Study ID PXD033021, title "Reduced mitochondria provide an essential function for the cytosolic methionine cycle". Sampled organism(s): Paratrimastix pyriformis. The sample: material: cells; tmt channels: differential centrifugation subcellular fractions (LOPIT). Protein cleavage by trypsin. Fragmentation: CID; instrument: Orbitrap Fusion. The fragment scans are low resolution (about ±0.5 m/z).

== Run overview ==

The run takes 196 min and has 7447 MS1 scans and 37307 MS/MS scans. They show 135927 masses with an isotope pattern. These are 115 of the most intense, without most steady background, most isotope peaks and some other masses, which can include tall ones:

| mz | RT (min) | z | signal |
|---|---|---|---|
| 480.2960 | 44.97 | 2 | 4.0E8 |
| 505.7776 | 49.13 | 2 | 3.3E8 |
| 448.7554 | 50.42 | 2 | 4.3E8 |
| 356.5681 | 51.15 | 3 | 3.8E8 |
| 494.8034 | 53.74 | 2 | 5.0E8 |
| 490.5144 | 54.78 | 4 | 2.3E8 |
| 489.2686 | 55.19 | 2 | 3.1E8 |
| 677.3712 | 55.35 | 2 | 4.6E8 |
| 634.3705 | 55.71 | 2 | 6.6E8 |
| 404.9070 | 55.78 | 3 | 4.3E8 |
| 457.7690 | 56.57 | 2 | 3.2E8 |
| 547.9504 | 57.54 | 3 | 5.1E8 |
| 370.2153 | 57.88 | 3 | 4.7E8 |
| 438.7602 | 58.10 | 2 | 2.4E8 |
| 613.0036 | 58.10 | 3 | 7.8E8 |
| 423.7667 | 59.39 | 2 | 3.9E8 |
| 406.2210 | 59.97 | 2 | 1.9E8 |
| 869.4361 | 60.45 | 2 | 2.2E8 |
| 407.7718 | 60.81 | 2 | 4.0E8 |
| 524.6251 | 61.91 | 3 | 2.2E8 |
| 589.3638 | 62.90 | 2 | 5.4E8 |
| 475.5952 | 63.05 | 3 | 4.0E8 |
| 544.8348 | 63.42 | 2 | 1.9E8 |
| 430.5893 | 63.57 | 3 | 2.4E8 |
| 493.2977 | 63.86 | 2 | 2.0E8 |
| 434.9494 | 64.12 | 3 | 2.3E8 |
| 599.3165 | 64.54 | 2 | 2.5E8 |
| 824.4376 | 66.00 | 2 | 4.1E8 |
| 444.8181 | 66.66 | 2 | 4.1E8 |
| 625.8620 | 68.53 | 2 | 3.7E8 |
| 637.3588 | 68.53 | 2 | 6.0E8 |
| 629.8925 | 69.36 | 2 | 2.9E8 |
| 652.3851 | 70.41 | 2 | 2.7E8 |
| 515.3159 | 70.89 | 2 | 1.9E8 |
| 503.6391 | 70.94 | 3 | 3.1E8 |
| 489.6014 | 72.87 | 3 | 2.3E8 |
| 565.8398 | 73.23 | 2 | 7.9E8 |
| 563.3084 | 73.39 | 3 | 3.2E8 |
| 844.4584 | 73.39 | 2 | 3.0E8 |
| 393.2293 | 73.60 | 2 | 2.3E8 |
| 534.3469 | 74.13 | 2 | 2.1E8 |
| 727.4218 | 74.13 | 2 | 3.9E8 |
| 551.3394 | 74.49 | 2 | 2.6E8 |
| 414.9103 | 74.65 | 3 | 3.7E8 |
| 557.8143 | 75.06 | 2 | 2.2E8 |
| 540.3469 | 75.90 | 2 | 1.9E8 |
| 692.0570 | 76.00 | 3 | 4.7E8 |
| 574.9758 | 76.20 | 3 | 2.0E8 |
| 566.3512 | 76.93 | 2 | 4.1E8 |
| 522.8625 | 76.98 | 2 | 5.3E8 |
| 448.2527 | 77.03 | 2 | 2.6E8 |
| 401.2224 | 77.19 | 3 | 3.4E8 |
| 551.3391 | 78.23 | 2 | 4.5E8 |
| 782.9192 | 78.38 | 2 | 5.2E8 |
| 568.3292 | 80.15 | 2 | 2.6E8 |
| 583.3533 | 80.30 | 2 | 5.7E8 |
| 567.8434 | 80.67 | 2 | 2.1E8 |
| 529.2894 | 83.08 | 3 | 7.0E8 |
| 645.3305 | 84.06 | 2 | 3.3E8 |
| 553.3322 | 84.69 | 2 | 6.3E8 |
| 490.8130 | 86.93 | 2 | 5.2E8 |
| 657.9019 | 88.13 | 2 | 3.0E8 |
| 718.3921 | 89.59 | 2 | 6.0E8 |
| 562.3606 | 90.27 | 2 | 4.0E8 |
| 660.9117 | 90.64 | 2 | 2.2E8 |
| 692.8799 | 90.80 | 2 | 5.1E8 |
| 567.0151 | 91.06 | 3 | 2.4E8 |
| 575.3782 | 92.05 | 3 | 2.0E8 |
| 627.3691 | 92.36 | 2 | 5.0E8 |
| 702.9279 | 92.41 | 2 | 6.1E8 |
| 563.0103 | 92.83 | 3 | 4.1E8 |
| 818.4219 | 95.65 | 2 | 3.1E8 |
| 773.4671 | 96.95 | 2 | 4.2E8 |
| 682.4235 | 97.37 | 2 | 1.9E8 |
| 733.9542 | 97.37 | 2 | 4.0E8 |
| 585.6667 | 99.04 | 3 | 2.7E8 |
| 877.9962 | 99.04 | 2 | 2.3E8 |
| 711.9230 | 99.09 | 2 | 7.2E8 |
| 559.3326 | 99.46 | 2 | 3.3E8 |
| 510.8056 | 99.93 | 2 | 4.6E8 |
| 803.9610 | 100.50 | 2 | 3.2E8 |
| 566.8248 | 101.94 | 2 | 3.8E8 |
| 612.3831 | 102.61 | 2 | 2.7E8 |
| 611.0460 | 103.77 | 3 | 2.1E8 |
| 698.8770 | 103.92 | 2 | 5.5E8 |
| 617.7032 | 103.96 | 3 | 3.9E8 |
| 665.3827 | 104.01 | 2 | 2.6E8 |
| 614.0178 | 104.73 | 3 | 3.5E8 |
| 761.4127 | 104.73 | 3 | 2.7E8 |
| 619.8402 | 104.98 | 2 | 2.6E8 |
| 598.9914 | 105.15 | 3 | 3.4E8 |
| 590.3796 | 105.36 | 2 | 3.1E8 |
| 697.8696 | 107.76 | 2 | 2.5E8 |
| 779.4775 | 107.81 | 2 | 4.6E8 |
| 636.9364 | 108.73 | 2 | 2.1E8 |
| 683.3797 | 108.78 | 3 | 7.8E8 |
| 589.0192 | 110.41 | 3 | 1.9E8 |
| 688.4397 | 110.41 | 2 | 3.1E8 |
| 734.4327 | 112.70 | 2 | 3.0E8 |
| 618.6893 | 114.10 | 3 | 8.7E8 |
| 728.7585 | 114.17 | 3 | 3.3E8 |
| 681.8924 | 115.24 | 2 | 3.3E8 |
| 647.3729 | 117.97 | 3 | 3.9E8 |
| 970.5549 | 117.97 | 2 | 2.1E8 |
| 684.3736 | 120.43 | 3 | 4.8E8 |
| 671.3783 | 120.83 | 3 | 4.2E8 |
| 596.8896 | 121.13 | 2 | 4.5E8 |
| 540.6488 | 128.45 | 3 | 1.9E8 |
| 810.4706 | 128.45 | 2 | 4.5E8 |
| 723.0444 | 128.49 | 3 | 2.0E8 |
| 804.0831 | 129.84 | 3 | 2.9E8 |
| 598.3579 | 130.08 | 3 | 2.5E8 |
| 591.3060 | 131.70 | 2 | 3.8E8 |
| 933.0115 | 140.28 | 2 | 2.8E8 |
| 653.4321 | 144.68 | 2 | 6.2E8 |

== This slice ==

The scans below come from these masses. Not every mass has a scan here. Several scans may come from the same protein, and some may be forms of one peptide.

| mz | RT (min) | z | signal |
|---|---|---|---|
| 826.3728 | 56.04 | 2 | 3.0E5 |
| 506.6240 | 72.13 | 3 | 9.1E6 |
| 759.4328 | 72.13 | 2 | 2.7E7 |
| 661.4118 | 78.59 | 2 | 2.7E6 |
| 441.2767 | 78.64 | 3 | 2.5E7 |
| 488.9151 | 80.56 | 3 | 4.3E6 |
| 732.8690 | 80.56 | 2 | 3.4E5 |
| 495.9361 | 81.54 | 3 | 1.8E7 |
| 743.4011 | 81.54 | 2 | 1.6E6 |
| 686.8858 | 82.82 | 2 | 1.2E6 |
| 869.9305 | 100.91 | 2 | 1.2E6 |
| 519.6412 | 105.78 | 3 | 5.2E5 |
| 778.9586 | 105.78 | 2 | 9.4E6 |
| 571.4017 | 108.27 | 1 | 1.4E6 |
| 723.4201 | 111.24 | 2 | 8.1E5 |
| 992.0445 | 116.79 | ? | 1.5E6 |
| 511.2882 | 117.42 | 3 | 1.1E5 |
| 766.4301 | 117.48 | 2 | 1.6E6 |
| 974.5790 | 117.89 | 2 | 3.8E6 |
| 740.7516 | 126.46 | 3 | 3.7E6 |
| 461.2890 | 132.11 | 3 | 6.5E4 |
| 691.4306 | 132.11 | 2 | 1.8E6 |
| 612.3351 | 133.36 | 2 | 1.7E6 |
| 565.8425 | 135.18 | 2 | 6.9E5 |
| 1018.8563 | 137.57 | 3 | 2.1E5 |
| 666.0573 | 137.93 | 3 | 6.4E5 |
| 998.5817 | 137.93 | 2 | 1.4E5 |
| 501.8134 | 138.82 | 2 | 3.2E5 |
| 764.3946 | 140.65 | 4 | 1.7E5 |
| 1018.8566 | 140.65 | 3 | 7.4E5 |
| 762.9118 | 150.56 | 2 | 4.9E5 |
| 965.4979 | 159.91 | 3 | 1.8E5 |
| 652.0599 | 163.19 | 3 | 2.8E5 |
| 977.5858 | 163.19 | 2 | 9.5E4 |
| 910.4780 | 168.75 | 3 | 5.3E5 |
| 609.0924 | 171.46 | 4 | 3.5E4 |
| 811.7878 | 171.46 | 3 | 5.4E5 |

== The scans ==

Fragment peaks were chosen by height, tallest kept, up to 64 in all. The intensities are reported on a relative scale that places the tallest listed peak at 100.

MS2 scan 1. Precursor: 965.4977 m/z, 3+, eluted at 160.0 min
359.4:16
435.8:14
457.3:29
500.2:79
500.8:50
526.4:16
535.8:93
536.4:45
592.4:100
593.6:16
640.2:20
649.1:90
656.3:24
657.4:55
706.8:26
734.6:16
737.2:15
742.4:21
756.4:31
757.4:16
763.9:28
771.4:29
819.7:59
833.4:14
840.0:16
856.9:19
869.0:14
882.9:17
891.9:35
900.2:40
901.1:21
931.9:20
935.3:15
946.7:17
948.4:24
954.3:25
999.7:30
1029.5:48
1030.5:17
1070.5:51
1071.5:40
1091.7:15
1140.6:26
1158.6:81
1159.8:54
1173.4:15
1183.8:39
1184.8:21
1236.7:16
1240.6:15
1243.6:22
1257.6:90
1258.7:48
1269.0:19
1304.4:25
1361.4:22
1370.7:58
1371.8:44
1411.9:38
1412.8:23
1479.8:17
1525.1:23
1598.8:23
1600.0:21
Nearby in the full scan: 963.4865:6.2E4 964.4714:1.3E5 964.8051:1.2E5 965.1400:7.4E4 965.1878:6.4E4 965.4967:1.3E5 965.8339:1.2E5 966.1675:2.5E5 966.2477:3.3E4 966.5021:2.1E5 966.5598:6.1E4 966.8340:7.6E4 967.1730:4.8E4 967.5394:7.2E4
Ions assigned: y(3) +ALR = 359.4, y(5) +C(+57.02)H = 656.3, y(6) +D = 771.4, y(7) +E = 900.2, y(8) +E = 1029.5, y(9) +E = 1158.6, y(10) +V = 1257.6, y(11) +L = 1370.7, y(12)++ +I = 742.4, y(13) +D = 1598.8, y(16)++ +ALI = 948.4, b(2) +(+229.16)-NI = 457.3, b(4) +AE = 657.4, b(5) +V = 756.4, b(7) +NE = 999.7, b(9) +AL = 1183.8, b(11) +ID = 1411.9, b(11)++ = 706.8, b(12) +I = 1525.1, b(13)++ +L = 819.7, b(14)++ +V = 869.0, b(20)++ = 1269.0, b(21)++ +A = 1304.4, y(9)-H2O = 1140.6, y(10)-NH3 = 1240.6, b(5) iso1 = 757.4, y(7) iso1 = 901.1, y(8) iso1 = 1030.5, b(9) iso1 = 1184.8, y(10) iso1 = 1258.7, y(11) iso1 = 1371.8, b(11) iso1 = 1412.8, y(13) iso1 = 1600.0
Interpretation: (+229.16)-NIAEVNEALIDILVEEEDC(+57.02)HALR
Est. probability: 99%
From: Clathrin heavy chain (PAPYR_10260, A0ABQ8U846)

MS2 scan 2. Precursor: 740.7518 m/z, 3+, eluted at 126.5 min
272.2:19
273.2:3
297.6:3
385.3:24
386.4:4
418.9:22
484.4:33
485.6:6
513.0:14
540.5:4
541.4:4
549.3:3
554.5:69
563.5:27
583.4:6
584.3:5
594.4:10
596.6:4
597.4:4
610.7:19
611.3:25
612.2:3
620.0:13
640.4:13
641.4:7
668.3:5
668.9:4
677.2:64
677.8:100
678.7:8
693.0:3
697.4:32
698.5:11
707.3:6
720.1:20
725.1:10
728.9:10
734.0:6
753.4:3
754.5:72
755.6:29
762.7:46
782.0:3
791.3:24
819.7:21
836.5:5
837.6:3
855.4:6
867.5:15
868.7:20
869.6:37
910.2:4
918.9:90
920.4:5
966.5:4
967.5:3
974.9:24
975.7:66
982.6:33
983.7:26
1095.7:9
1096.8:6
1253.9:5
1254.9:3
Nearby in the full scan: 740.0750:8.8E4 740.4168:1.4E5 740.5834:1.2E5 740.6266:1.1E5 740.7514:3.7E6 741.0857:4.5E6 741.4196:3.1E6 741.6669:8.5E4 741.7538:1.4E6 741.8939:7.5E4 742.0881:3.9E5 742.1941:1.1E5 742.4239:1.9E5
Ions assigned: y(2) +PR = 272.2, y(3) +L = 385.3, y(4) +V = 484.4, y(5) +V = 583.4, y(6) +G = 640.4, y(7) +G = 697.4, y(8) +G = 754.5, y(9) +L = 867.5, y(10) +D = 982.6, y(11) +I = 1095.7, y(14)++ +MGT = 693.0, b(3) +(+229.16)-LNH = 594.4, b(3)++ = 297.6, b(5) +LE = 836.5, b(5)++ = 418.9, b(7)++ +MG = 513.0, b(8)++ +T = 563.5, b(9)++ +I = 620.0, b(10)++ +D = 677.8, b(11)++ +L = 734.0, b(12)++ +G = 762.7, b(13)++ +G = 791.3, b(14)++ +G = 819.7, b(16)++ +VV = 918.9, b(17)++ +L = 974.9, b(11)-H2O++ = 725.1, b(12)-H2O++ = 753.4, b(13)-H2O++ = 782.0, y(3) iso1 = 386.4, y(4) iso1 = 485.6, y(6) iso1 = 641.4, y(7) iso1 = 698.5, y(8) iso1 = 755.6, b(5) iso1 = 837.6, y(10) iso1 = 983.7, y(11) iso1 = 1096.8
Interpretation: (+229.16)-LNHLEMGTIDLGGGVVLPR
Est. probability: 99%
From: Hydroxylamine reductase (PAPYR_8970, A0ABQ8U9F8)

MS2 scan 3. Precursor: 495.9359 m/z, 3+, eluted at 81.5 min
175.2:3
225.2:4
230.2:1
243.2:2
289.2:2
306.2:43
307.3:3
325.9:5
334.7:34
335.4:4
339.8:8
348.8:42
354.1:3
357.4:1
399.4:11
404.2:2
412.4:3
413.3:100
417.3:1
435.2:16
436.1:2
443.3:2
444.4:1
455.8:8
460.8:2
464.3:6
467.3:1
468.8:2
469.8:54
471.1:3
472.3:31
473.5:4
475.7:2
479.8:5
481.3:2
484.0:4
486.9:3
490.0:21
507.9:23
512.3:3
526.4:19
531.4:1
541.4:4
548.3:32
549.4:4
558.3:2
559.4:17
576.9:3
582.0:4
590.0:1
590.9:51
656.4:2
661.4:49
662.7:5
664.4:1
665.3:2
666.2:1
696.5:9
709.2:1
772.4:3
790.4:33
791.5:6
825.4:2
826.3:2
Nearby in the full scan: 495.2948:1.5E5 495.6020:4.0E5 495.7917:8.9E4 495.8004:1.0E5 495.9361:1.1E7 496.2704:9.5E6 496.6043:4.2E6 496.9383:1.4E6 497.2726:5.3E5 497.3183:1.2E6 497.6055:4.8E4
Ions assigned: y(1) +R = 175.2, y(2) +M = 306.2, y(3) +E = 435.2, y(4) +L = 548.3, y(5) +L = 661.4, y(6) +E = 790.4, y(7)++ +H = 464.3, y(8)++ +S = 507.9, b(2) +(+229.16)-LE = 472.3, b(3) +S = 559.4, b(4) +H = 696.5, b(4)++ = 348.8, b(5) +E = 825.4, b(5)++ = 413.3, b(6)++ +L = 469.8, b(7)++ +L = 526.4, b(8)++ +E = 590.9, y(6)-H2O = 772.4, b(3)-H2O = 541.4, b(4)-H2O++ = 339.8, precursor-H2O+++ = 490.0, y(3) iso1 = 436.1, b(2) iso1 = 473.5, y(4) iso1 = 549.4, y(6) iso1 = 791.5, b(5) iso1 = 826.3
Interpretation: (+229.16)-LESHELLEMR
Est. probability: 99%
From: Clathrin heavy chain (PAPYR_10260, A0ABQ8U846)

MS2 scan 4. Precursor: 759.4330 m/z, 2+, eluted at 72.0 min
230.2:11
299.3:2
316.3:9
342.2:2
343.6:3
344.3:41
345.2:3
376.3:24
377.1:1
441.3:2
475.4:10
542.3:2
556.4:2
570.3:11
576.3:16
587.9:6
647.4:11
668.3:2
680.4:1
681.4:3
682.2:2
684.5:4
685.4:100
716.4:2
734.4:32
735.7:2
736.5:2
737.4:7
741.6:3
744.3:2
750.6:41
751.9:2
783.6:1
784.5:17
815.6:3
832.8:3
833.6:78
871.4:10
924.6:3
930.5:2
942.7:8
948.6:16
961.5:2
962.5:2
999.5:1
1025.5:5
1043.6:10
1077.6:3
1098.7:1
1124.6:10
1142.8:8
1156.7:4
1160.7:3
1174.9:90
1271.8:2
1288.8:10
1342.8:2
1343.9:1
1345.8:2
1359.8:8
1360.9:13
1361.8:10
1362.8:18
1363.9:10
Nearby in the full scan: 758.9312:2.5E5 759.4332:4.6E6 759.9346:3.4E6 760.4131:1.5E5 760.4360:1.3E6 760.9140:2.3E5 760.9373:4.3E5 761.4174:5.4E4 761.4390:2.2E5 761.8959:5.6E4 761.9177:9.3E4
Ions assigned: y(1) +K(+229.16) = 376.3, y(2) +V = 475.4, y(3) +T = 576.3, y(4) +A = 647.4, y(5) +S = 734.4, y(6) +V = 833.6, y(7) +D = 948.6, y(8) +E = 1077.6, y(9) +P = 1174.9, y(9)++ = 587.9, b(1) +(+229.16)-N = 344.3, b(2) +P = 441.3, b(3) +E = 570.3, b(4) +D = 685.4, b(5) +V = 784.5, b(6) +S = 871.4, b(7) +A = 942.7, b(8) +T = 1043.6, b(9) +V = 1142.8, y(6)-H2O = 815.6, y(7)-H2O = 930.5, y(9)-H2O = 1156.7, b(4)-NH3 = 668.3, b(7)-H2O = 924.6, b(8)-H2O = 1025.5, b(9)-H2O = 1124.6, a(1) = 316.3, a(3) = 542.3, precursor-H2O++ = 750.6, y(1) iso1 = 377.1
Interpretation: (+229.16)-NPEDVSATVK(+229.16)
Est. probability: 99%
From: Clathrin heavy chain (PAPYR_10260, A0ABQ8U846)

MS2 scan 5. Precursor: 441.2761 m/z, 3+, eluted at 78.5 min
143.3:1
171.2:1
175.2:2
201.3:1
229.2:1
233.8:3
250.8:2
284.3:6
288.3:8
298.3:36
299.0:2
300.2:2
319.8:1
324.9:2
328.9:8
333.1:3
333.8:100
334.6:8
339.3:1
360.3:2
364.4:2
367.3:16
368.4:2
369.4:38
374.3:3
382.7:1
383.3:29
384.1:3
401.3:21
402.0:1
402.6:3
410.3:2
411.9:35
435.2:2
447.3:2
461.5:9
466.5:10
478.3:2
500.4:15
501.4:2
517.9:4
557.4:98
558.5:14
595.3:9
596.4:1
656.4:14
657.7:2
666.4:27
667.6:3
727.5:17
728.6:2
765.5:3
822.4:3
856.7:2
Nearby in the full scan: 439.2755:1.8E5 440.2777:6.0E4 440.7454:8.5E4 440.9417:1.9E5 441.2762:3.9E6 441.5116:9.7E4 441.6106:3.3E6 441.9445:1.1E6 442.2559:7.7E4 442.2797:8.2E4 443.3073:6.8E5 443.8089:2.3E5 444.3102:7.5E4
Ions assigned: y(1) +R = 175.2, y(2) +L = 288.3, y(3) +L = 401.3, y(4) +V = 500.4, y(5) +G = 557.4, y(6) +V = 656.4, y(6)++ = 328.9, y(7) +A = 727.5, y(7)++ = 364.4, b(1) +(+229.16)-H = 367.3, b(2) +V = 466.5, b(2)++ = 233.8, b(3) +E = 595.3, b(3)++ = 298.3, b(4) +A = 666.4, b(4)++ = 333.8, b(5) +V = 765.5, b(6) +G = 822.4, b(6)++ = 411.9, b(7)++ +V = 461.5, b(8)++ +L = 517.9, b(5)-H2O++ = 374.3, b(5)++ or y(3)-H2O = 383.3, b(1) iso1 = 368.4, y(4) iso1 = 501.4, y(5) iso1 = 558.5, b(3) iso1 = 596.4, y(7) iso1 = 728.6
Interpretation: (+229.16)-HVEAVGVLLR
Est. probability: 99%
From: Clathrin heavy chain (PAPYR_10260, A0ABQ8U846)

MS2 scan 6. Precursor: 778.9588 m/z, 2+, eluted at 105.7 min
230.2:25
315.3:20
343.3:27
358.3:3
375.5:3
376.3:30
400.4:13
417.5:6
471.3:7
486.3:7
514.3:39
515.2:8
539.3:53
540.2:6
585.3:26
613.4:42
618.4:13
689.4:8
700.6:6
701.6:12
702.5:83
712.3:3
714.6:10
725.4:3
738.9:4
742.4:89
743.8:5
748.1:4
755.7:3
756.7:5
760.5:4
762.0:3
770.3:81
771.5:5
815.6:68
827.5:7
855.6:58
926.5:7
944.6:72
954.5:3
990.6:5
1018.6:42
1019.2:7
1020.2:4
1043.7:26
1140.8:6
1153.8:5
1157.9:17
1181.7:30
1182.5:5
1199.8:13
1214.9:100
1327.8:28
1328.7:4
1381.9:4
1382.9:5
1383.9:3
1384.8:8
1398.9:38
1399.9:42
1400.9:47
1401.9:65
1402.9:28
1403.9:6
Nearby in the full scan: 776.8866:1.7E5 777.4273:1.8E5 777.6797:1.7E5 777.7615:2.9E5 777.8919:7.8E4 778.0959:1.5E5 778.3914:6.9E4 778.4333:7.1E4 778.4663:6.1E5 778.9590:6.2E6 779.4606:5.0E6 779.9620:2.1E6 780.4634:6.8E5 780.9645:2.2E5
Ions assigned: y(1) +K(+229.16) = 376.3, y(2) +Y = 539.3, y(3) +Y = 702.5, y(4) +I = 815.6, y(5) +E = 944.6, y(6) +V = 1043.7, y(7) +N = 1157.9, y(8) +G = 1214.9, b(1) +(+229.16)-I = 343.3, b(2) +G = 400.4, b(3) +N = 514.3, b(4) +V = 613.4, b(5) +E = 742.4, b(6) +I = 855.6, b(7) +Y = 1018.6, b(8) +Y = 1181.7, y(1)-H2O = 358.3, y(7)-NH3 = 1140.8, a(1) = 315.3, a(3) = 486.3, a(6) = 827.5, a(7) = 990.6, a(8) = 1153.8, precursor-H2O++ = 770.3, b(3) iso1 = 515.2, y(2) iso1 = 540.2, b(8) iso1 = 1182.5
Interpretation: (+229.16)-IGNVEIYYK(+229.16)
Est. probability: 99%
From: Clathrin heavy chain (PAPYR_10260, A0ABQ8U846)

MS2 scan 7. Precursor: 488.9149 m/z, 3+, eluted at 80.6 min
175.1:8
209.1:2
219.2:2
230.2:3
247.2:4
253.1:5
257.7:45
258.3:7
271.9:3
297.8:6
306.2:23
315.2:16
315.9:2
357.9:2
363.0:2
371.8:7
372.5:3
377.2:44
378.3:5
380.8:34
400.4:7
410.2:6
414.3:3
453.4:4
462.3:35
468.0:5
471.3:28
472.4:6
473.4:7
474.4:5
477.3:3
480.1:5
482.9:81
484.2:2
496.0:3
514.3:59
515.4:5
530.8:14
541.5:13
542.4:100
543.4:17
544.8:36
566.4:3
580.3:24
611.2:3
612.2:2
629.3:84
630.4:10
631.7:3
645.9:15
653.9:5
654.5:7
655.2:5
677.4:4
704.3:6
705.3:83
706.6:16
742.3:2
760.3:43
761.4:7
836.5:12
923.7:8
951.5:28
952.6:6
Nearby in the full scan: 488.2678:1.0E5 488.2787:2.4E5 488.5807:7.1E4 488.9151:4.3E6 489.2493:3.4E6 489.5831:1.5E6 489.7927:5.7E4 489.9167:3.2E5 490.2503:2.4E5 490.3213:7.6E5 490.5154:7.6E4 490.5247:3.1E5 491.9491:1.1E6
Ions assigned: y(1) +R = 175.1, y(2) +M = 306.2, y(3) +A = 377.2, y(4) +H = 514.3, y(4)++ = 257.7, y(5) +D = 629.3, y(5)++ = 315.2, y(6) +M = 760.3, y(6)++ = 380.8, y(7)++ +Y = 462.3, b(2) +(+229.16)-GL = 400.4, b(3) +A = 471.3, b(4) +A = 542.4, b(5) +Y = 705.3, b(6) +M = 836.5, b(7) +D = 951.5, b(8)++ +H = 544.8, b(9)++ +A = 580.3, b(10)++ +M = 645.9, y(6)-H2O = 742.3, precursor-H2O+++ = 482.9, y(3) iso1 = 378.3, b(3) iso1 = 472.4, y(4) iso1 = 515.4, b(4) iso1 = 543.4, y(5) iso1 = 630.4, y(6) iso1 = 761.4, b(7) iso1 = 952.6
Interpretation: (+229.16)-GLAAYMDHAMR
Est. probability: 99%
From: Hydroxylamine reductase (PAPYR_8970, A0ABQ8U9F8)

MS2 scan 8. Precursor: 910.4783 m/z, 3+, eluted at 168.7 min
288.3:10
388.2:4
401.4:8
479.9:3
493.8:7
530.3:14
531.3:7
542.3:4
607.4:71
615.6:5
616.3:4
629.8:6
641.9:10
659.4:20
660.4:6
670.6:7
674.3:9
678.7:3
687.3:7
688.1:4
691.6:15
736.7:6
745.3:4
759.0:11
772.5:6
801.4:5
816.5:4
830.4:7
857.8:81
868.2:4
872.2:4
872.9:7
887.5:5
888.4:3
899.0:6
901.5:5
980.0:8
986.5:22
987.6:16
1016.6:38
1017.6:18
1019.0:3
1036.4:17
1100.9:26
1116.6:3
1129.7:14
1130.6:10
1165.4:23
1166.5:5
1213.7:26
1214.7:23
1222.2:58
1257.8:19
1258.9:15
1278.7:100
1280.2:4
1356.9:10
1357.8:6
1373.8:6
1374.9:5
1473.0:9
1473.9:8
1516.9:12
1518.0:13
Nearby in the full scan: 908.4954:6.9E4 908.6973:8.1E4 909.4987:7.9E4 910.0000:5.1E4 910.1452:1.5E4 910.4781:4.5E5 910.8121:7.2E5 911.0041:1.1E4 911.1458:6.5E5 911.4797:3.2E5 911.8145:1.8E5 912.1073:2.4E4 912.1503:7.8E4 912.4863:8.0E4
Ions assigned: y(2) +IR = 288.3, y(3) +L = 401.4, y(4) +E = 530.3, y(5) +E = 659.4, y(6) +L = 772.5, y(7) +E = 901.5, y(8) +D = 1016.6, y(9) +I = 1129.7, y(10) +Q = 1257.8, y(11) +V = 1356.9, y(12) +C(+57.02) = 1516.9, y(12)++ = 759.0, b(3) +(+229.16)-LAQ = 542.3, b(4) +Q = 670.6, b(5) +C(+57.02) = 830.4, b(6) +G = 887.5, b(7) +V = 986.5, b(9) +NI = 1213.7, b(9)++ = 607.4, b(10) +C(+57.02) = 1373.8, b(10)++ = 687.3, b(11) +V = 1473.0, b(13)++ +QI = 857.8, b(16)++ +DEL = 1036.4, b(17)++ +E = 1100.9, b(18)++ +E = 1165.4, y(4) iso1 = 531.3, y(5) iso1 = 660.4, b(6) iso1 = 888.4, b(7) iso1 = 987.6, y(8) iso1 = 1017.6, y(9) iso1 = 1130.6, b(9) iso1 = 1214.7, y(10) iso1 = 1258.9, y(11) iso1 = 1357.8, b(10) iso1 = 1374.9, b(11) iso1 = 1473.9, y(12) iso1 = 1518.0
Interpretation: (+229.16)-LAQQC(+57.02)GVNIC(+57.02)VQIDELEELIR
Est. probability: 99%
From: Clathrin heavy chain (PAPYR_10260, A0ABQ8U846)

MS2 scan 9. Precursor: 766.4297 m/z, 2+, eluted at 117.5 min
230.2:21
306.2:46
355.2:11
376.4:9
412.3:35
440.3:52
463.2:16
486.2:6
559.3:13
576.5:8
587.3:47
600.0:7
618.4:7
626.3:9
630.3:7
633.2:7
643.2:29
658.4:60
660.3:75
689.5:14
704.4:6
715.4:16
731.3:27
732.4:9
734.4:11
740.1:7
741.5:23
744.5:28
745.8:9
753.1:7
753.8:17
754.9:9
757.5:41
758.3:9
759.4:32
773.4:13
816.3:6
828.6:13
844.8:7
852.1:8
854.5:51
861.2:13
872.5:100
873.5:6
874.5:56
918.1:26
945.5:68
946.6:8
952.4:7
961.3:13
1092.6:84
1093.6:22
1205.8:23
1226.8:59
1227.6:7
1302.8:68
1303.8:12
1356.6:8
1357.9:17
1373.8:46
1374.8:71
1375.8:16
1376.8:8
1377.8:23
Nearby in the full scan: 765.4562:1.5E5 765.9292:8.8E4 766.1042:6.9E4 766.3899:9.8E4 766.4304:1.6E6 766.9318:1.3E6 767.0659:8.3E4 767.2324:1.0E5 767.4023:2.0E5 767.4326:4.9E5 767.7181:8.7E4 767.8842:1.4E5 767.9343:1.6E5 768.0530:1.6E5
Ions assigned: y(2) +MR = 306.2, y(5) +PQE = 660.3, y(6) +L = 773.4, y(7) +T = 874.5, y(8) +A = 945.5, y(9) +F = 1092.6, b(2) +(+229.16)-PI = 440.3, b(3) +F = 587.3, b(4) +A = 658.4, b(5) +T = 759.4, b(6) +L = 872.5, b(9) +PQE = 1226.8, y(5)-NH3 = 643.2, b(5)-H2O = 741.5, b(6)-H2O = 854.5, a(2) = 412.3, a(3) = 559.3, precursor-H2O++ = 757.5, b(6) iso1 = 873.5, y(8) iso1 = 946.6, y(9) iso1 = 1093.6, b(9) iso1 = 1227.6
Interpretation: (+229.16)-PIFATLPQEMR
Est. probability: 99%
From: Hydroxylamine reductase (PAPYR_8970, A0ABQ8U9F8)

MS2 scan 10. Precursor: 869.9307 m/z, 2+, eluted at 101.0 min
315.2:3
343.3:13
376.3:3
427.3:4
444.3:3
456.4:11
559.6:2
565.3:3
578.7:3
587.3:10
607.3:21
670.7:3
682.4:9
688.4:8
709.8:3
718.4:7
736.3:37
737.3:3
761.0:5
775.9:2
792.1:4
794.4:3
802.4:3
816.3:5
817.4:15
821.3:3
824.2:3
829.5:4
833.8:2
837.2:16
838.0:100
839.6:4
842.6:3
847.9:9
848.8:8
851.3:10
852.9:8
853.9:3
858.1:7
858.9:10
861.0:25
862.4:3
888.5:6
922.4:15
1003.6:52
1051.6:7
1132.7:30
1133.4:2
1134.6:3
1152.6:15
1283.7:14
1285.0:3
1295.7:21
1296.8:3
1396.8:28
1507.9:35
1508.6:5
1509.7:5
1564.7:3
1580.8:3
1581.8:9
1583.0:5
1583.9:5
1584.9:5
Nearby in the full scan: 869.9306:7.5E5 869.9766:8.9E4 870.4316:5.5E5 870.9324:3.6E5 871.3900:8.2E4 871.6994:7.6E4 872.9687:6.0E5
Ions assigned: y(4) = 444.3, y(5) +Y = 607.3, y(6) +E = 736.3, y(7) +D = 851.3, y(8) +A = 922.4, y(9) +E = 1051.6, y(10) +T = 1152.6, y(11) +M = 1283.7, y(12) +L = 1396.8, b(1) +(+229.16)-I = 343.3, b(2) +L = 456.4, b(3) +M = 587.3, b(4) +T = 688.4, b(5) +E = 817.4, b(6) +A = 888.5, b(7) +D = 1003.6, b(8) +E = 1132.7, b(9) +Y = 1295.7, b(11) +PD = 1507.9, b(12) +G = 1564.7, y(4)-NH3 = 427.3, y(6)-H2O = 718.4, y(10)-H2O = 1134.6, b(4)-H2O = 670.7, a(1) = 315.2, a(3) = 559.6, precursor-H2O++ = 861.0, y(6) iso1 = 737.3, b(9) iso1 = 1296.8
Interpretation: (+229.16)-ILMTEADEYPDGR
Est. probability: 99%
From: Radial spoke protein 7 (PAPYR_8777, A0ABQ8UDY9)

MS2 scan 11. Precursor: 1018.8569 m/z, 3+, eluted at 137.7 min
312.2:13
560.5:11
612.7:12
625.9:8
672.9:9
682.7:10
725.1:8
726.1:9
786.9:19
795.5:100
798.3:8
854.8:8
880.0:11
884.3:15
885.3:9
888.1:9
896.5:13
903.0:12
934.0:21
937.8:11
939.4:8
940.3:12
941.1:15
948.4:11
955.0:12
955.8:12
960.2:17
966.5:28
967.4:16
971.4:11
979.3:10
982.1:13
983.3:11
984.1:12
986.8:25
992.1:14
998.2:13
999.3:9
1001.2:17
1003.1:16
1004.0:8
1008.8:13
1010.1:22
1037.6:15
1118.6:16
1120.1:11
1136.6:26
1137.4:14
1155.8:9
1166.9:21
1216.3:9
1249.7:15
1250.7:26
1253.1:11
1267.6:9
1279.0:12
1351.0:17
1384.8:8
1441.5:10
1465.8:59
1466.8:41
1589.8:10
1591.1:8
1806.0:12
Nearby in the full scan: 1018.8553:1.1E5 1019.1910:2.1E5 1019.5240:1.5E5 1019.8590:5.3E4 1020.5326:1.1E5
Ions assigned: y(2) +HR = 312.2, y(8) = 966.5, y(11) +GQV = 1250.7, y(11)++ = 625.9, y(12)++ +L = 682.7, y(14) +PE = 1589.8, y(14)++ = 795.5, y(16) +TD = 1806.0, y(17)++ +I = 960.2, b(7) = 1037.6, b(8) +V = 1136.6, b(9) +I = 1249.7, b(11) +TD = 1465.8, b(14)++ +PEL = 903.0, b(8)-H2O = 1118.6, y(8) iso1 = 967.4, b(8) iso1 = 1137.4, b(11) iso1 = 1466.8
Interpretation: (+229.16)-LFNC(+57.02)N(+0.98)GTVITDPELGQVIQLQGDHR
Est. probability: 70%
Other possibilities: (+229.16)-LFN(+0.98)C(+57.02)NGTVITDPELGQVIQLQGDHR (15%)
Same sequence; the site is what is uncertain.
From: Translation initiation factor SUI1 family protein (PAPYR_11317, A0ABQ8U6V9)

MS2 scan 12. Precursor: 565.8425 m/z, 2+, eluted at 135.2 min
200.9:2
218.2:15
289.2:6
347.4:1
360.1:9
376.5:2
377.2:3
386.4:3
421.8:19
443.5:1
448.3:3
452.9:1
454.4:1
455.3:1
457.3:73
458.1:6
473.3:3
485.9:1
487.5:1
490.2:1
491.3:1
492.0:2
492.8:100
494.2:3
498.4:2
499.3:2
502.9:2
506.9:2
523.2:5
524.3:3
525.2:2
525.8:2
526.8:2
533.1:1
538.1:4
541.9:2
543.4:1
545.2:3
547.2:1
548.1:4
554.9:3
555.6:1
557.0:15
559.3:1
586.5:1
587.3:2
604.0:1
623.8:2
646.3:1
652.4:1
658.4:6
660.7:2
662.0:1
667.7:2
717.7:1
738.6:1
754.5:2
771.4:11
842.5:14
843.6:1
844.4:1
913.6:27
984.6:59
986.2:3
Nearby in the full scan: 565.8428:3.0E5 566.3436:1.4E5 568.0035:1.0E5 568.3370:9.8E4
Ions assigned: y(2) +AQ = 218.2, y(3) +A = 289.2, y(4) +A = 360.1, y(5) +I = 473.3, y(8) +APL = 754.5, b(1) +(+229.16)-F = 377.2, b(2) +A = 448.3, b(4) +PL = 658.4, b(5) +I = 771.4, b(6) +A = 842.5, b(7) +A = 913.6, b(8) +A = 984.6, precursor-H2O++ = 557.0, b(6) iso1 = 843.6
Interpretation: (+229.16)-FAPLIAAAQ
Est. probability: 99%
From: Hydroxylamine reductase (PAPYR_8970, A0ABQ8U9F8)

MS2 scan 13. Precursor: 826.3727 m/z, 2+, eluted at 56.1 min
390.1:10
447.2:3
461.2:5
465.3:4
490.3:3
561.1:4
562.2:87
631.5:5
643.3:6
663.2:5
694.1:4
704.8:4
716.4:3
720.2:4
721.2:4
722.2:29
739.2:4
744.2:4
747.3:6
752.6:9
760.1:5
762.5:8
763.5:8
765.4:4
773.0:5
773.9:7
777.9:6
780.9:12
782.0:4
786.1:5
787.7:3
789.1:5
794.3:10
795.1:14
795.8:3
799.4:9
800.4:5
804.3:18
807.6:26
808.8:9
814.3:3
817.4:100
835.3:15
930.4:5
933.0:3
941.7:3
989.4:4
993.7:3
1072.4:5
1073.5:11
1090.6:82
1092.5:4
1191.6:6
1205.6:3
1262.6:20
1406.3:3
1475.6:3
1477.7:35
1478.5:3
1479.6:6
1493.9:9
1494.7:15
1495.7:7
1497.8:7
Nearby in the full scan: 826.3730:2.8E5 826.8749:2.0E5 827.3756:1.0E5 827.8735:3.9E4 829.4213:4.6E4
Ions assigned: y(4) = 461.2, y(6) +TT = 663.2, y(7) +G = 720.2, y(9) +LP = 930.4, y(10) +C(+57.02) = 1090.6, y(11) +D = 1205.6, y(12) +G = 1262.6, b(1) +(+229.16)-C(+57.02) = 390.1, b(2) +G = 447.2, b(4) +DC(+57.02) = 722.2, b(5) +L = 835.3, b(7) +PG = 989.4, b(9) +TT = 1191.6, b(12) +GND = 1477.7, y(8)-H2O = 799.4, y(10)-NH3 = 1073.5, a(5) = 807.6, y(5) or b(3) = 562.2, b(12) iso1 = 1478.5
Interpretation: (+229.16)-C(+57.02)GDC(+57.02)LPGTTGNDR
Est. probability: 99%
From: Uncharacterized protein (PAPYR_6473, A0ABQ8UGP0)

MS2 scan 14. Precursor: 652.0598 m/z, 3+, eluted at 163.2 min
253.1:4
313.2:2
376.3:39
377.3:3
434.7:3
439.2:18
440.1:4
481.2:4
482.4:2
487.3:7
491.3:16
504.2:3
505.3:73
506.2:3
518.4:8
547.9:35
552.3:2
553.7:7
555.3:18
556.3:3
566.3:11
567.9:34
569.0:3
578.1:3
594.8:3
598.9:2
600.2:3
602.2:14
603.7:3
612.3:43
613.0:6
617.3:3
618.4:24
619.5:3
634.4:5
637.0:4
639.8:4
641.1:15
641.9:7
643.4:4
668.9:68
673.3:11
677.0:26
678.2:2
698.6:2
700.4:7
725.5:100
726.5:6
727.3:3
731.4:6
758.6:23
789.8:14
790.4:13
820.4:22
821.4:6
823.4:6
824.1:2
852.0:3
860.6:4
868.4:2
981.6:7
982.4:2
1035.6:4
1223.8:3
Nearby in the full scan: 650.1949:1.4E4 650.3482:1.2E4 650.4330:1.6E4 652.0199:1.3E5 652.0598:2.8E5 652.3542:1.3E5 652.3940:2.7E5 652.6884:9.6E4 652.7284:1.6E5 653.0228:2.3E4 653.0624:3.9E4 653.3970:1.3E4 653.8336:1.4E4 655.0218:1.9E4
Ions assigned: y(1) +K(+229.16) = 376.3, y(2) +E = 505.3, y(3) +L = 618.4, y(4) +L = 731.4, y(5) +E = 860.6, b(6) = 868.4, b(6)++ = 434.7, b(7) +L = 981.6, b(7)++ = 491.3, b(8)++ +I = 547.9, b(9) +E = 1223.8, b(9)++ = 612.3, b(10)++ +L = 668.9, b(11)++ +L = 725.5, b(12)++ +E = 789.8, y(1) iso1 = 377.3, y(2) iso1 = 506.2, y(3) iso1 = 619.5, b(7) iso1 = 982.4
Interpretation: (+229.16)-ANLPNELIELLEK(+229.16)
Est. probability: 99%
From: Clathrin heavy chain (PAPYR_10260, A0ABQ8U846)

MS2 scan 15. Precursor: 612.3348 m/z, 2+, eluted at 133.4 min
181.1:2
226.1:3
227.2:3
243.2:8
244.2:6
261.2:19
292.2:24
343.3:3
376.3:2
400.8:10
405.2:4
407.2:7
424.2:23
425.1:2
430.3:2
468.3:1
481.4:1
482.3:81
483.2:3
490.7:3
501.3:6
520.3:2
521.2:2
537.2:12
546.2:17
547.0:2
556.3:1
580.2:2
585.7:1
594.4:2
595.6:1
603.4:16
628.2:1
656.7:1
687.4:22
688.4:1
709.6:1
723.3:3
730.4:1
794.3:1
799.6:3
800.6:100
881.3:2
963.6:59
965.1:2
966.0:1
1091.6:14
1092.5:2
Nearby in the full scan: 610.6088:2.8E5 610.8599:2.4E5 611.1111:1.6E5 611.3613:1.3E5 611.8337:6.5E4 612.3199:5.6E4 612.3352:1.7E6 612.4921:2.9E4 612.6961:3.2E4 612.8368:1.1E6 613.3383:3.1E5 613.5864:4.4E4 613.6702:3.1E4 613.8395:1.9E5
Ions assigned: y(2) +QN = 261.2, y(3) +Y = 424.2, y(4) +L = 537.2, y(5) +W = 723.3, y(7) +SA = 881.3, b(1) +(+229.16)-I = 343.3, b(3) +SA = 501.3, b(4) +W = 687.4, b(5) +L = 800.6, b(6) +Y = 963.6, b(7) +Q = 1091.6, y(2)-H2O = 243.2, y(3)-NH3 = 407.2, y(4)-NH3 = 520.3, precursor-H2O++ = 603.4, y(3) iso1 = 425.1, b(4) iso1 = 688.4, b(7) iso1 = 1092.5
Interpretation: (+229.16)-ISAWLYQN
Est. probability: 99%
From: Clathrin heavy chain (PAPYR_10260, A0ABQ8U846)

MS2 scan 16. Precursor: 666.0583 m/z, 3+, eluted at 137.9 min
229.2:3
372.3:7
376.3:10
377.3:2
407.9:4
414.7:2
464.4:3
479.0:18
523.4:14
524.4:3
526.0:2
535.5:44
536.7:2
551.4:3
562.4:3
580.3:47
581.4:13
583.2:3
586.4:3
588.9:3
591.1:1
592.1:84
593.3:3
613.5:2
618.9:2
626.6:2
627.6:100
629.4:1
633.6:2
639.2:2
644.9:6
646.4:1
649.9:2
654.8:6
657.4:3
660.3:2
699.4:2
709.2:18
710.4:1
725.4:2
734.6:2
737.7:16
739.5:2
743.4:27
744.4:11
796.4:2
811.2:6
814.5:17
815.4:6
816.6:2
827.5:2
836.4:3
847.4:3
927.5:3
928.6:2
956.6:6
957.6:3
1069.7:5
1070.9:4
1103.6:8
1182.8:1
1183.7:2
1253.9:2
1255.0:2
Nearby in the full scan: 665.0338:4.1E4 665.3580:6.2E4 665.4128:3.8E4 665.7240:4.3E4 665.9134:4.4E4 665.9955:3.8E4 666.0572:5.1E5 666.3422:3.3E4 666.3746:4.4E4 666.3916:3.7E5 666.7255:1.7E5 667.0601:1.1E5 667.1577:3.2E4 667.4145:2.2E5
Ions assigned: y(1) +K(+229.16) = 376.3, y(2) +M(+15.99) = 523.4, y(3) +G = 580.3, y(4) +Y = 743.4, y(4)++ = 372.3, y(5) +A = 814.5, y(5)++ = 407.9, y(6) +I = 927.5, y(6)++ = 464.4, b(4) = 586.4, b(5) +L = 699.4, b(7) +QE = 956.6, b(7)++ = 479.0, b(8) +L = 1069.7, b(8)++ = 535.5, b(9) +I = 1182.8, b(9)++ = 592.1, b(10)++ +A = 627.6, b(11)++ +Y = 709.2, b(12)++ +G = 737.7, b(13)++ +M(+15.99) = 811.2, y(3)-H2O = 562.4, y(1) iso1 = 377.3, y(2) iso1 = 524.4, y(3) iso1 = 581.4, y(4) iso1 = 744.4, y(5) iso1 = 815.4, y(6) iso1 = 928.6, b(7) iso1 = 957.6, b(8) iso1 = 1070.9
Interpretation: (+229.16)-TVVGLQELIAYGM(+15.99)K(+229.16)
Est. probability: 99%
From: Hydroxylamine reductase (PAPYR_8970, A0ABQ8U9F8)

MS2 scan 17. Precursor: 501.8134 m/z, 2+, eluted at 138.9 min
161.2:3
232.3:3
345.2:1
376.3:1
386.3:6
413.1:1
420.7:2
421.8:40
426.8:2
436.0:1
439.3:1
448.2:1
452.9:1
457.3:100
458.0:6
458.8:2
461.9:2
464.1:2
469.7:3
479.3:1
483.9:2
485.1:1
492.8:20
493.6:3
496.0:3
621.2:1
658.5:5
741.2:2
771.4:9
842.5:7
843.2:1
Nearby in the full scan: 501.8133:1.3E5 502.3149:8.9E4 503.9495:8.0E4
Against scan 12, the neutral mass is about 128.06 Da lighter. The peaks in common include that scan's b(4), b(5) and b(6). Shifted by that mass: scan 12's y(3) to 161.2 (y(2) here), y(4) to 232.3 (y(3) here).
Ions assigned: y(2) +AA = 161.2, y(3) +A = 232.3, b(4) = 658.5, b(5) +I = 771.4, b(6) +A = 842.5, precursor-H2O++ = 492.8
Interpretation: (+229.16)-FAPLIAAA
Est. probability: 99%
From: Hydroxylamine reductase (PAPYR_8970, A0ABQ8U9F8)

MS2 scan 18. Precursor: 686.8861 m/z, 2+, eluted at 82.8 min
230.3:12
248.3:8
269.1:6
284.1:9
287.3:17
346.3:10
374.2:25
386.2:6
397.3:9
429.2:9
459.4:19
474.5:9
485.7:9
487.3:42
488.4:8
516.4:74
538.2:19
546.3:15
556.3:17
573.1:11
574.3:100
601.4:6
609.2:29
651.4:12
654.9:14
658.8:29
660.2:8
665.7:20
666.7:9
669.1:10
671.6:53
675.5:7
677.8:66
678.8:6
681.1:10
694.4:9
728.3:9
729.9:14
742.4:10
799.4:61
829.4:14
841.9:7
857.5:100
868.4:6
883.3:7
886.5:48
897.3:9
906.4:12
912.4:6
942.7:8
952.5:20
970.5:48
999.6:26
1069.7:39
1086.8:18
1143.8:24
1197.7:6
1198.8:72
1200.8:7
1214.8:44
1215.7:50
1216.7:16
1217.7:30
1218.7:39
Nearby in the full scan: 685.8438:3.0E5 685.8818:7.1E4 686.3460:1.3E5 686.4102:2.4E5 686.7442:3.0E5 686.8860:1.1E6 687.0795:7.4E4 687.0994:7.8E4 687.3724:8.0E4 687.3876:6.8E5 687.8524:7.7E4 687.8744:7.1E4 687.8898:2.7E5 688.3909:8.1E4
Ions assigned: y(4) = 516.4, y(7) +PGE = 799.4, y(8) +S = 886.5, y(9) +L = 999.6, b(1) +(+229.16)-G = 287.3, b(2) +S = 374.2, b(3) +L = 487.3, b(4) +S = 574.3, b(5) +P = 671.6, b(6) +G = 728.3, b(7) +E = 857.5, b(8) +L = 970.5, b(9) +V = 1069.7, b(10) +E = 1198.8, y(3)-NH3 = 386.2, y(8)-H2O = 868.4, b(4)-H2O = 556.3, b(8)-H2O = 952.5, a(2) = 346.3, a(3) = 459.4, a(4) = 546.3, a(8) = 942.7, precursor-H2O++ = 677.8, b(3) iso1 = 488.4
Interpretation: (+229.16)-GSLSPGELVER
Est. probability: 99%
From: Uncharacterized protein (PAPYR_7294, A0ABQ8UDC2)

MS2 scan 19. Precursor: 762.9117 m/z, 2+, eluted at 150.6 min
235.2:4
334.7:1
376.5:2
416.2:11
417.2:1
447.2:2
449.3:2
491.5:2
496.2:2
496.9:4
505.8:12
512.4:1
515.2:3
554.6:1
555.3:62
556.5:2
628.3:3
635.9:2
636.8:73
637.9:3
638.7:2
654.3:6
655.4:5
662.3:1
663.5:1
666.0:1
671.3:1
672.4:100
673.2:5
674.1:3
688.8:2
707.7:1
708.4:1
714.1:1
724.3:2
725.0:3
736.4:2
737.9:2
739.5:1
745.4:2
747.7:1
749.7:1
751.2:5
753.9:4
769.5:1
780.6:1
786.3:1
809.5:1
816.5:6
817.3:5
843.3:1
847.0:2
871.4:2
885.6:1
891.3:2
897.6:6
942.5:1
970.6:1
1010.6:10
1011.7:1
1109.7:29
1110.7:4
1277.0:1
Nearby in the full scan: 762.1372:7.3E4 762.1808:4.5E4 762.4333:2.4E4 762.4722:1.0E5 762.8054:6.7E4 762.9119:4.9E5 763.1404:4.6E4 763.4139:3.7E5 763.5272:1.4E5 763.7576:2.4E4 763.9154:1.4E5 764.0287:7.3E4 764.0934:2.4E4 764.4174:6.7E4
Ions assigned: y(3) +YAY = 416.2, y(4) +V = 515.2, y(5) +L = 628.3, b(3) +(+229.16)-DPI = 555.3, b(4) +V = 654.3, b(7) +DGA = 897.6, b(8) +L = 1010.6, b(9) +V = 1109.7, y(2)-H2O = 235.2, precursor-H2O++ = 753.9, y(3) iso1 = 417.2, b(8) iso1 = 1011.7, b(9) iso1 = 1110.7
Interpretation: (+229.16)-DPIVDGALVYAY
Est. probability: 99%
From: Clathrin heavy chain (PAPYR_10260, A0ABQ8U846)

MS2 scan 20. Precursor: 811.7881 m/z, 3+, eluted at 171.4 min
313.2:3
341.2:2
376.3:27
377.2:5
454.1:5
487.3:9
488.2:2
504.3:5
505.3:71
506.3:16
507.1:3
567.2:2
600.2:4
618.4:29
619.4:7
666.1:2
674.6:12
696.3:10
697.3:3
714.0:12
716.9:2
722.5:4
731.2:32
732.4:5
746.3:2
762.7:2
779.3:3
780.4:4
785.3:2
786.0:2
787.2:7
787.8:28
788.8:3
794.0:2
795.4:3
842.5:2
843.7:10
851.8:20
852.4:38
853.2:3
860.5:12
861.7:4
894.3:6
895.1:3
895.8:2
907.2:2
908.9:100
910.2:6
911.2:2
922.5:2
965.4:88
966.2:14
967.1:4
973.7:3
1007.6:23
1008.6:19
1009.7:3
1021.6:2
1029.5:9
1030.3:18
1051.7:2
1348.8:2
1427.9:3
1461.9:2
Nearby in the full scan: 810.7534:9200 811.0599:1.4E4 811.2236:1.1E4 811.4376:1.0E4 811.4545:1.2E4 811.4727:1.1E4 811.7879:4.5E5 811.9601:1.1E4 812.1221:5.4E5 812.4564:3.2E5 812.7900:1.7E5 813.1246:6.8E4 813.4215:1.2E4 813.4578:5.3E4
Relative to scan 14, the neutral mass is about 479.18 Da heavier. The peaks in common include scan 14's y(1), y(2), y(3) and y(5). Moved by the same mass, divided by the ion's charge: that scan's b(6)++ to 674.6 (b(10)++ here), b(7)++ to 731.2 (b(11)++ here), b(8)++ to 787.8 (b(12)++ here), b(9)++ to 851.8 (b(13)++ here), b(10)++ to 908.9 (b(14)++ here).
Ions assigned: y(1) +K(+229.16) = 376.3, y(2) +E = 505.3, y(3) +L = 618.4, y(5) +EL = 860.5, y(6) +I = 973.7, y(10)++ = 714.0, b(5) = 780.4, b(6) +N = 894.3, b(7) +L = 1007.6, b(10)++ +PNE = 674.6, b(11)++ +L = 731.2, b(12)++ +I = 787.8, b(13)++ +E = 851.8, b(14)++ +L = 908.9, b(15)++ +L = 965.4, b(16)++ +E = 1029.5, y(2)-H2O or y(6)++ = 487.3, y(1) iso1 = 377.2, y(2) iso1 = 506.3, y(3) iso1 = 619.4, y(5) iso1 = 861.7
Interpretation: (+229.16)-AFM(+15.99)NANLPNELIELLEK(+229.16)
Est. probability: 99%
From: Clathrin heavy chain (PAPYR_10260, A0ABQ8U846)

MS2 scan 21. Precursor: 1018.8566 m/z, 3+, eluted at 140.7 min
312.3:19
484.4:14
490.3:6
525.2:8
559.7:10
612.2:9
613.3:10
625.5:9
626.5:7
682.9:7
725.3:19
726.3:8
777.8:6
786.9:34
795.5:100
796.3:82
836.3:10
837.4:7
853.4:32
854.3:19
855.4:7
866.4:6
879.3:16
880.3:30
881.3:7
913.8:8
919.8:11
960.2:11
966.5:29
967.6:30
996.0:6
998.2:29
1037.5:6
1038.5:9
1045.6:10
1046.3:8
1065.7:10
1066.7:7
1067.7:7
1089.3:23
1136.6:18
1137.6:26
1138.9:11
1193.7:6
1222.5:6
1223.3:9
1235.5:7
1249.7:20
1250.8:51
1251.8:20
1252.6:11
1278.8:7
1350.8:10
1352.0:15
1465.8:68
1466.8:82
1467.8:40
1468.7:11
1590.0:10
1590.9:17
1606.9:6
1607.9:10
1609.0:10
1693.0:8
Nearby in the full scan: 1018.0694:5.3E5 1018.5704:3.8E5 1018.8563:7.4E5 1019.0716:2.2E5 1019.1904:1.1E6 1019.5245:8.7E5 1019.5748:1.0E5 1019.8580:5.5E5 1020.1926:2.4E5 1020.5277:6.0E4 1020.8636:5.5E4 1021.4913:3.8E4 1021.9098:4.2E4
Ions assigned: y(2) +HR = 312.3, y(4) +GD = 484.4, y(5) +Q = 612.2, y(6) +L = 725.3, y(7) +Q = 853.4, y(8) +I = 966.5, y(9) +V = 1065.7, y(10) +Q = 1193.7, y(11) +G = 1250.8, y(14) +PEL = 1590.0, y(14)++ = 795.5, y(17)++ +ITD = 960.2, b(2) +(+229.16)-LF = 490.3, b(5) +NC(+57.02)N(+0.98) = 879.3, b(7) +GT = 1037.5, b(8) +V = 1136.6, b(9) +I = 1249.7, b(10) +T = 1350.8, b(11) +D = 1465.8, b(20)++ = 1222.5, y(7)-NH3 = 836.3, y(6) iso1 = 726.3, y(7)-NH3 iso1 = 837.4, y(7) iso1 = 854.3, y(9) iso1 = 1066.7, y(11) iso1 = 1251.8
Interpretation: (+229.16)-LFNC(+57.02)N(+0.98)GTVITDPELGQVIQLQGDHR
Est. probability: 85%
Other possibilities: (+229.16)-LFN(+0.98)C(+57.02)NGTVITDPELGQVIQLQGDHR (10%)
Same sequence; the site is what is uncertain.
From: Translation initiation factor SUI1 family protein (PAPYR_11317, A0ABQ8U6V9)

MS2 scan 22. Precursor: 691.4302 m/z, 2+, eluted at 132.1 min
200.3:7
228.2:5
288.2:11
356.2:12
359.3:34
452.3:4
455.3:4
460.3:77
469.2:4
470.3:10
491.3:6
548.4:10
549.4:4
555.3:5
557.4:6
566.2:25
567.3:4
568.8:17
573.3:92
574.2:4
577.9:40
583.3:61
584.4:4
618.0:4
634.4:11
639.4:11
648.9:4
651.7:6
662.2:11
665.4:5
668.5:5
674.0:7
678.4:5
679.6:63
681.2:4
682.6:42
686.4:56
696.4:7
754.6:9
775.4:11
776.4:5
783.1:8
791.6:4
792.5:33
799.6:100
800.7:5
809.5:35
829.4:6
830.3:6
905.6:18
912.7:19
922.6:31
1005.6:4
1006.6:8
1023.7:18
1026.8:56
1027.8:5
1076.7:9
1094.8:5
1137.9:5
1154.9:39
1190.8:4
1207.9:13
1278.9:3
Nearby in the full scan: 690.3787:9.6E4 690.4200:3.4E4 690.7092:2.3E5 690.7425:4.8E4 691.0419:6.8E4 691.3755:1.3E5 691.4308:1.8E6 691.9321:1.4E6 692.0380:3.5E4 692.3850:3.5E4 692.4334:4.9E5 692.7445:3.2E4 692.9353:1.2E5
Ions assigned: y(2) +IR = 288.2, y(3) +A = 359.3, y(4) +T = 460.3, y(5) +I = 573.3, y(6) +I = 686.4, y(7) +L = 799.6, y(8) +L = 912.7, y(9) +N = 1026.8, y(10) +Q = 1154.9, y(10)++ = 577.9, y(11)++ +L = 634.4, b(2) +NL = 228.2, b(3) +Q = 356.2, b(4) +N = 470.3, b(5) +L = 583.3, b(6) +L = 696.4, b(7) +I = 809.5, b(8) +I = 922.6, b(9) +T = 1023.7, b(10) +A = 1094.8, b(11) +I = 1207.9, b(4)-H2O = 452.3, b(5)-NH3 = 566.2, b(6)-H2O = 678.4, b(7)-H2O = 791.6, b(7)-NH3 = 792.5, b(8)-NH3 = 905.6, b(9)-H2O = 1005.6, b(9)-NH3 = 1006.6, b(10)-H2O = 1076.7, b(11)-NH3 = 1190.8, a(2) = 200.3, precursor-H2O++ = 682.6, b(5)-NH3 iso1 = 567.3, y(5) iso1 = 574.2, b(5) iso1 = 584.4, y(7) iso1 = 800.7, y(9) iso1 = 1027.8
Interpretation: NLQNLLIITAIR
Est. probability: 99%
From: Clathrin heavy chain (PAPYR_10260, A0ABQ8U846)

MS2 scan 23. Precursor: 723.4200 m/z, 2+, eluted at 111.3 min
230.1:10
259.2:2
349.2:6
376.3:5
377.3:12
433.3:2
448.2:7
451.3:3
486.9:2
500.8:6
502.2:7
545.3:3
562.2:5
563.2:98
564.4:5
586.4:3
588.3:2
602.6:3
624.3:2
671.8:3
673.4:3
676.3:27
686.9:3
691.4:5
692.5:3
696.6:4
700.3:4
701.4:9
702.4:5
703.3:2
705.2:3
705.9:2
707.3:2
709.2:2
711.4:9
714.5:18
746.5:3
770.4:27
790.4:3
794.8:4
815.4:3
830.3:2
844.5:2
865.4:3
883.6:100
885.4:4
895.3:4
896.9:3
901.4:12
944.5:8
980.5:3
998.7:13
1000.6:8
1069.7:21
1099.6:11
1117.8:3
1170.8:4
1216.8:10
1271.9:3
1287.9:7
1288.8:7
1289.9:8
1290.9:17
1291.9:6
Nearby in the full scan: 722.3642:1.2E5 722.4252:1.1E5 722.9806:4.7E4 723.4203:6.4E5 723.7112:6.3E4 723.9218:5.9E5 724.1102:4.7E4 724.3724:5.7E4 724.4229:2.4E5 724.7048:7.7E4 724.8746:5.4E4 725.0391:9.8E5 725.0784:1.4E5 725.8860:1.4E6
Ions assigned: y(6) = 673.4, y(7) +P = 770.4, y(8) +L = 883.6, y(9) +D = 998.7, y(10) +A = 1069.7, b(1) +(+229.16)-F = 377.3, b(2) +A = 448.2, b(3) +D = 563.2, b(4) +L = 676.3, b(6) +PQ = 901.4, b(7) +V = 1000.6, b(8) +V = 1099.6, b(9) +A = 1170.8, b(10) +T = 1271.9, y(2)-NH3 = 259.2, y(9)-H2O = 980.5, a(1) = 349.2, precursor-H2O++ = 714.5, b(3) iso1 = 564.4
Interpretation: (+229.16)-FADLPQVVATR
Est. probability: 99%
From: Vacuolar protein sorting-associated protein 8 (PAPYR_3820, A0ABQ8ULM2)

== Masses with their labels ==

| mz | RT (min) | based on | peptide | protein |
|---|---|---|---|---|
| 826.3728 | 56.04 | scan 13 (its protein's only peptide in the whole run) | (+229.16)-C(+57.02)GDC(+57.02)LPGTTGNDR | Uncharacterized protein (A0ABQ8UGP0) (rests on one peptide) |
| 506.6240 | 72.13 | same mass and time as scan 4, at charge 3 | (+229.16)-NPEDVSATVK(+229.16) | Clathrin heavy chain (A0ABQ8U846) |
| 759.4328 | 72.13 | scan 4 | (+229.16)-NPEDVSATVK(+229.16) | Clathrin heavy chain (A0ABQ8U846) |
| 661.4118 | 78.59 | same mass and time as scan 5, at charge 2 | (+229.16)-HVEAVGVLLR | Clathrin heavy chain (A0ABQ8U846) |
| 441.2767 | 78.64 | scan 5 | (+229.16)-HVEAVGVLLR | Clathrin heavy chain (A0ABQ8U846) |
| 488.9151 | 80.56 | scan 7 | (+229.16)-GLAAYMDHAMR | Hydroxylamine reductase (A0ABQ8U9F8) |
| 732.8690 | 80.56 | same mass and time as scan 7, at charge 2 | (+229.16)-GLAAYMDHAMR | Hydroxylamine reductase (A0ABQ8U9F8) |
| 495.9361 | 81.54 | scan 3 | (+229.16)-LESHELLEMR | Clathrin heavy chain (A0ABQ8U846) |
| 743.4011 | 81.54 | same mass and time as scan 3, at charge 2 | (+229.16)-LESHELLEMR | Clathrin heavy chain (A0ABQ8U846) |
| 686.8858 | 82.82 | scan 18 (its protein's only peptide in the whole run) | (+229.16)-GSLSPGELVER | Uncharacterized protein (A0ABQ8UDC2) (rests on one peptide) |
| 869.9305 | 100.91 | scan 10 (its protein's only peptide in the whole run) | (+229.16)-ILMTEADEYPDGR | Radial spoke protein 7 (A0ABQ8UDY9) (rests on one peptide) |
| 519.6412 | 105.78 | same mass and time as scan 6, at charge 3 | (+229.16)-IGNVEIYYK(+229.16) | Clathrin heavy chain (A0ABQ8U846) |
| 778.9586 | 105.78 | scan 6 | (+229.16)-IGNVEIYYK(+229.16) | Clathrin heavy chain (A0ABQ8U846) |
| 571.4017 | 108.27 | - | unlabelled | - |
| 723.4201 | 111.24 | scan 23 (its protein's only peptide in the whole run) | (+229.16)-FADLPQVVATR | Vacuolar protein sorting-associated protein 8 (A0ABQ8ULM2) (rests on one peptide) |
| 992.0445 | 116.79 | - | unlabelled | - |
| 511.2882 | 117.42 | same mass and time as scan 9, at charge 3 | (+229.16)-PIFATLPQEMR | Hydroxylamine reductase (A0ABQ8U9F8) |
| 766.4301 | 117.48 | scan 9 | (+229.16)-PIFATLPQEMR | Hydroxylamine reductase (A0ABQ8U9F8) |
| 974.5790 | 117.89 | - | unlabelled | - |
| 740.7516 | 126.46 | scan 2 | (+229.16)-LNHLEMGTIDLGGGVVLPR | Hydroxylamine reductase (A0ABQ8U9F8) |
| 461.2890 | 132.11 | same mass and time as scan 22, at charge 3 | NLQNLLIITAIR | Clathrin heavy chain (A0ABQ8U846) |
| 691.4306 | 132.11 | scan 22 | NLQNLLIITAIR | Clathrin heavy chain (A0ABQ8U846) |
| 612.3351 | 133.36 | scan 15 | (+229.16)-ISAWLYQN | Clathrin heavy chain (A0ABQ8U846) |
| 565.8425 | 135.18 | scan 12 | (+229.16)-FAPLIAAAQ | Hydroxylamine reductase (A0ABQ8U9F8) |
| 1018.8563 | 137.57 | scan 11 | (+229.16)-LFNC(+57.02)N(+0.98)GTVITDPELGQVIQLQGDHR (site uncertain) | Translation initiation factor SUI1 family protein (A0ABQ8U6V9) |
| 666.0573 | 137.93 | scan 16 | (+229.16)-TVVGLQELIAYGM(+15.99)K(+229.16) | Hydroxylamine reductase (A0ABQ8U9F8) |
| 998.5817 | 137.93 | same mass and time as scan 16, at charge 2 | (+229.16)-TVVGLQELIAYGM(+15.99)K(+229.16) | Hydroxylamine reductase (A0ABQ8U9F8) |
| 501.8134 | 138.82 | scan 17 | (+229.16)-FAPLIAAA | Hydroxylamine reductase (A0ABQ8U9F8) |
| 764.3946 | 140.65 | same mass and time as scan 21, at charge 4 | (+229.16)-LFNC(+57.02)N(+0.98)GTVITDPELGQVIQLQGDHR (site uncertain) | Translation initiation factor SUI1 family protein (A0ABQ8U6V9) |
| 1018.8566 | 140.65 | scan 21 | (+229.16)-LFNC(+57.02)N(+0.98)GTVITDPELGQVIQLQGDHR (site uncertain) | Translation initiation factor SUI1 family protein (A0ABQ8U6V9) |
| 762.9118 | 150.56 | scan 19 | (+229.16)-DPIVDGALVYAY | Clathrin heavy chain (A0ABQ8U846) |
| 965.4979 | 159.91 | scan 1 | (+229.16)-NIAEVNEALIDILVEEEDC(+57.02)HALR | Clathrin heavy chain (A0ABQ8U846) |
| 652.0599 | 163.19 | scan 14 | (+229.16)-ANLPNELIELLEK(+229.16) | Clathrin heavy chain (A0ABQ8U846) |
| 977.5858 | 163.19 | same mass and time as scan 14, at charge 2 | (+229.16)-ANLPNELIELLEK(+229.16) | Clathrin heavy chain (A0ABQ8U846) |
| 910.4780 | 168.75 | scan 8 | (+229.16)-LAQQC(+57.02)GVNIC(+57.02)VQIDELEELIR | Clathrin heavy chain (A0ABQ8U846) |
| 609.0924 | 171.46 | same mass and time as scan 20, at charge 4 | (+229.16)-AFM(+15.99)NANLPNELIELLEK(+229.16) | Clathrin heavy chain (A0ABQ8U846) |
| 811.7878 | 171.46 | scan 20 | (+229.16)-AFM(+15.99)NANLPNELIELLEK(+229.16) | Clathrin heavy chain (A0ABQ8U846) |

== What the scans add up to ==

- Scans 1, 3, 4, 5, 6, 8, 14, 15, 19, 20 and 22: 11 peptides of Clathrin heavy chain (PAPYR_10260, A0ABQ8U846). These scans cover residues 978-1004, 1017-1028, 1072-1081, 1174-1185, 1276-1296, 1410-1418, 1471-1493, 1511-1520 and 1522-1529 of its 1696 residues.
- Scans 2, 7, 9, 12, 16 and 17: 6 peptides of Hydroxylamine reductase (PAPYR_8970, A0ABQ8U9F8). These scans cover residues 56-66, 143-167, 350-358 and 445-463 of its 687 residues.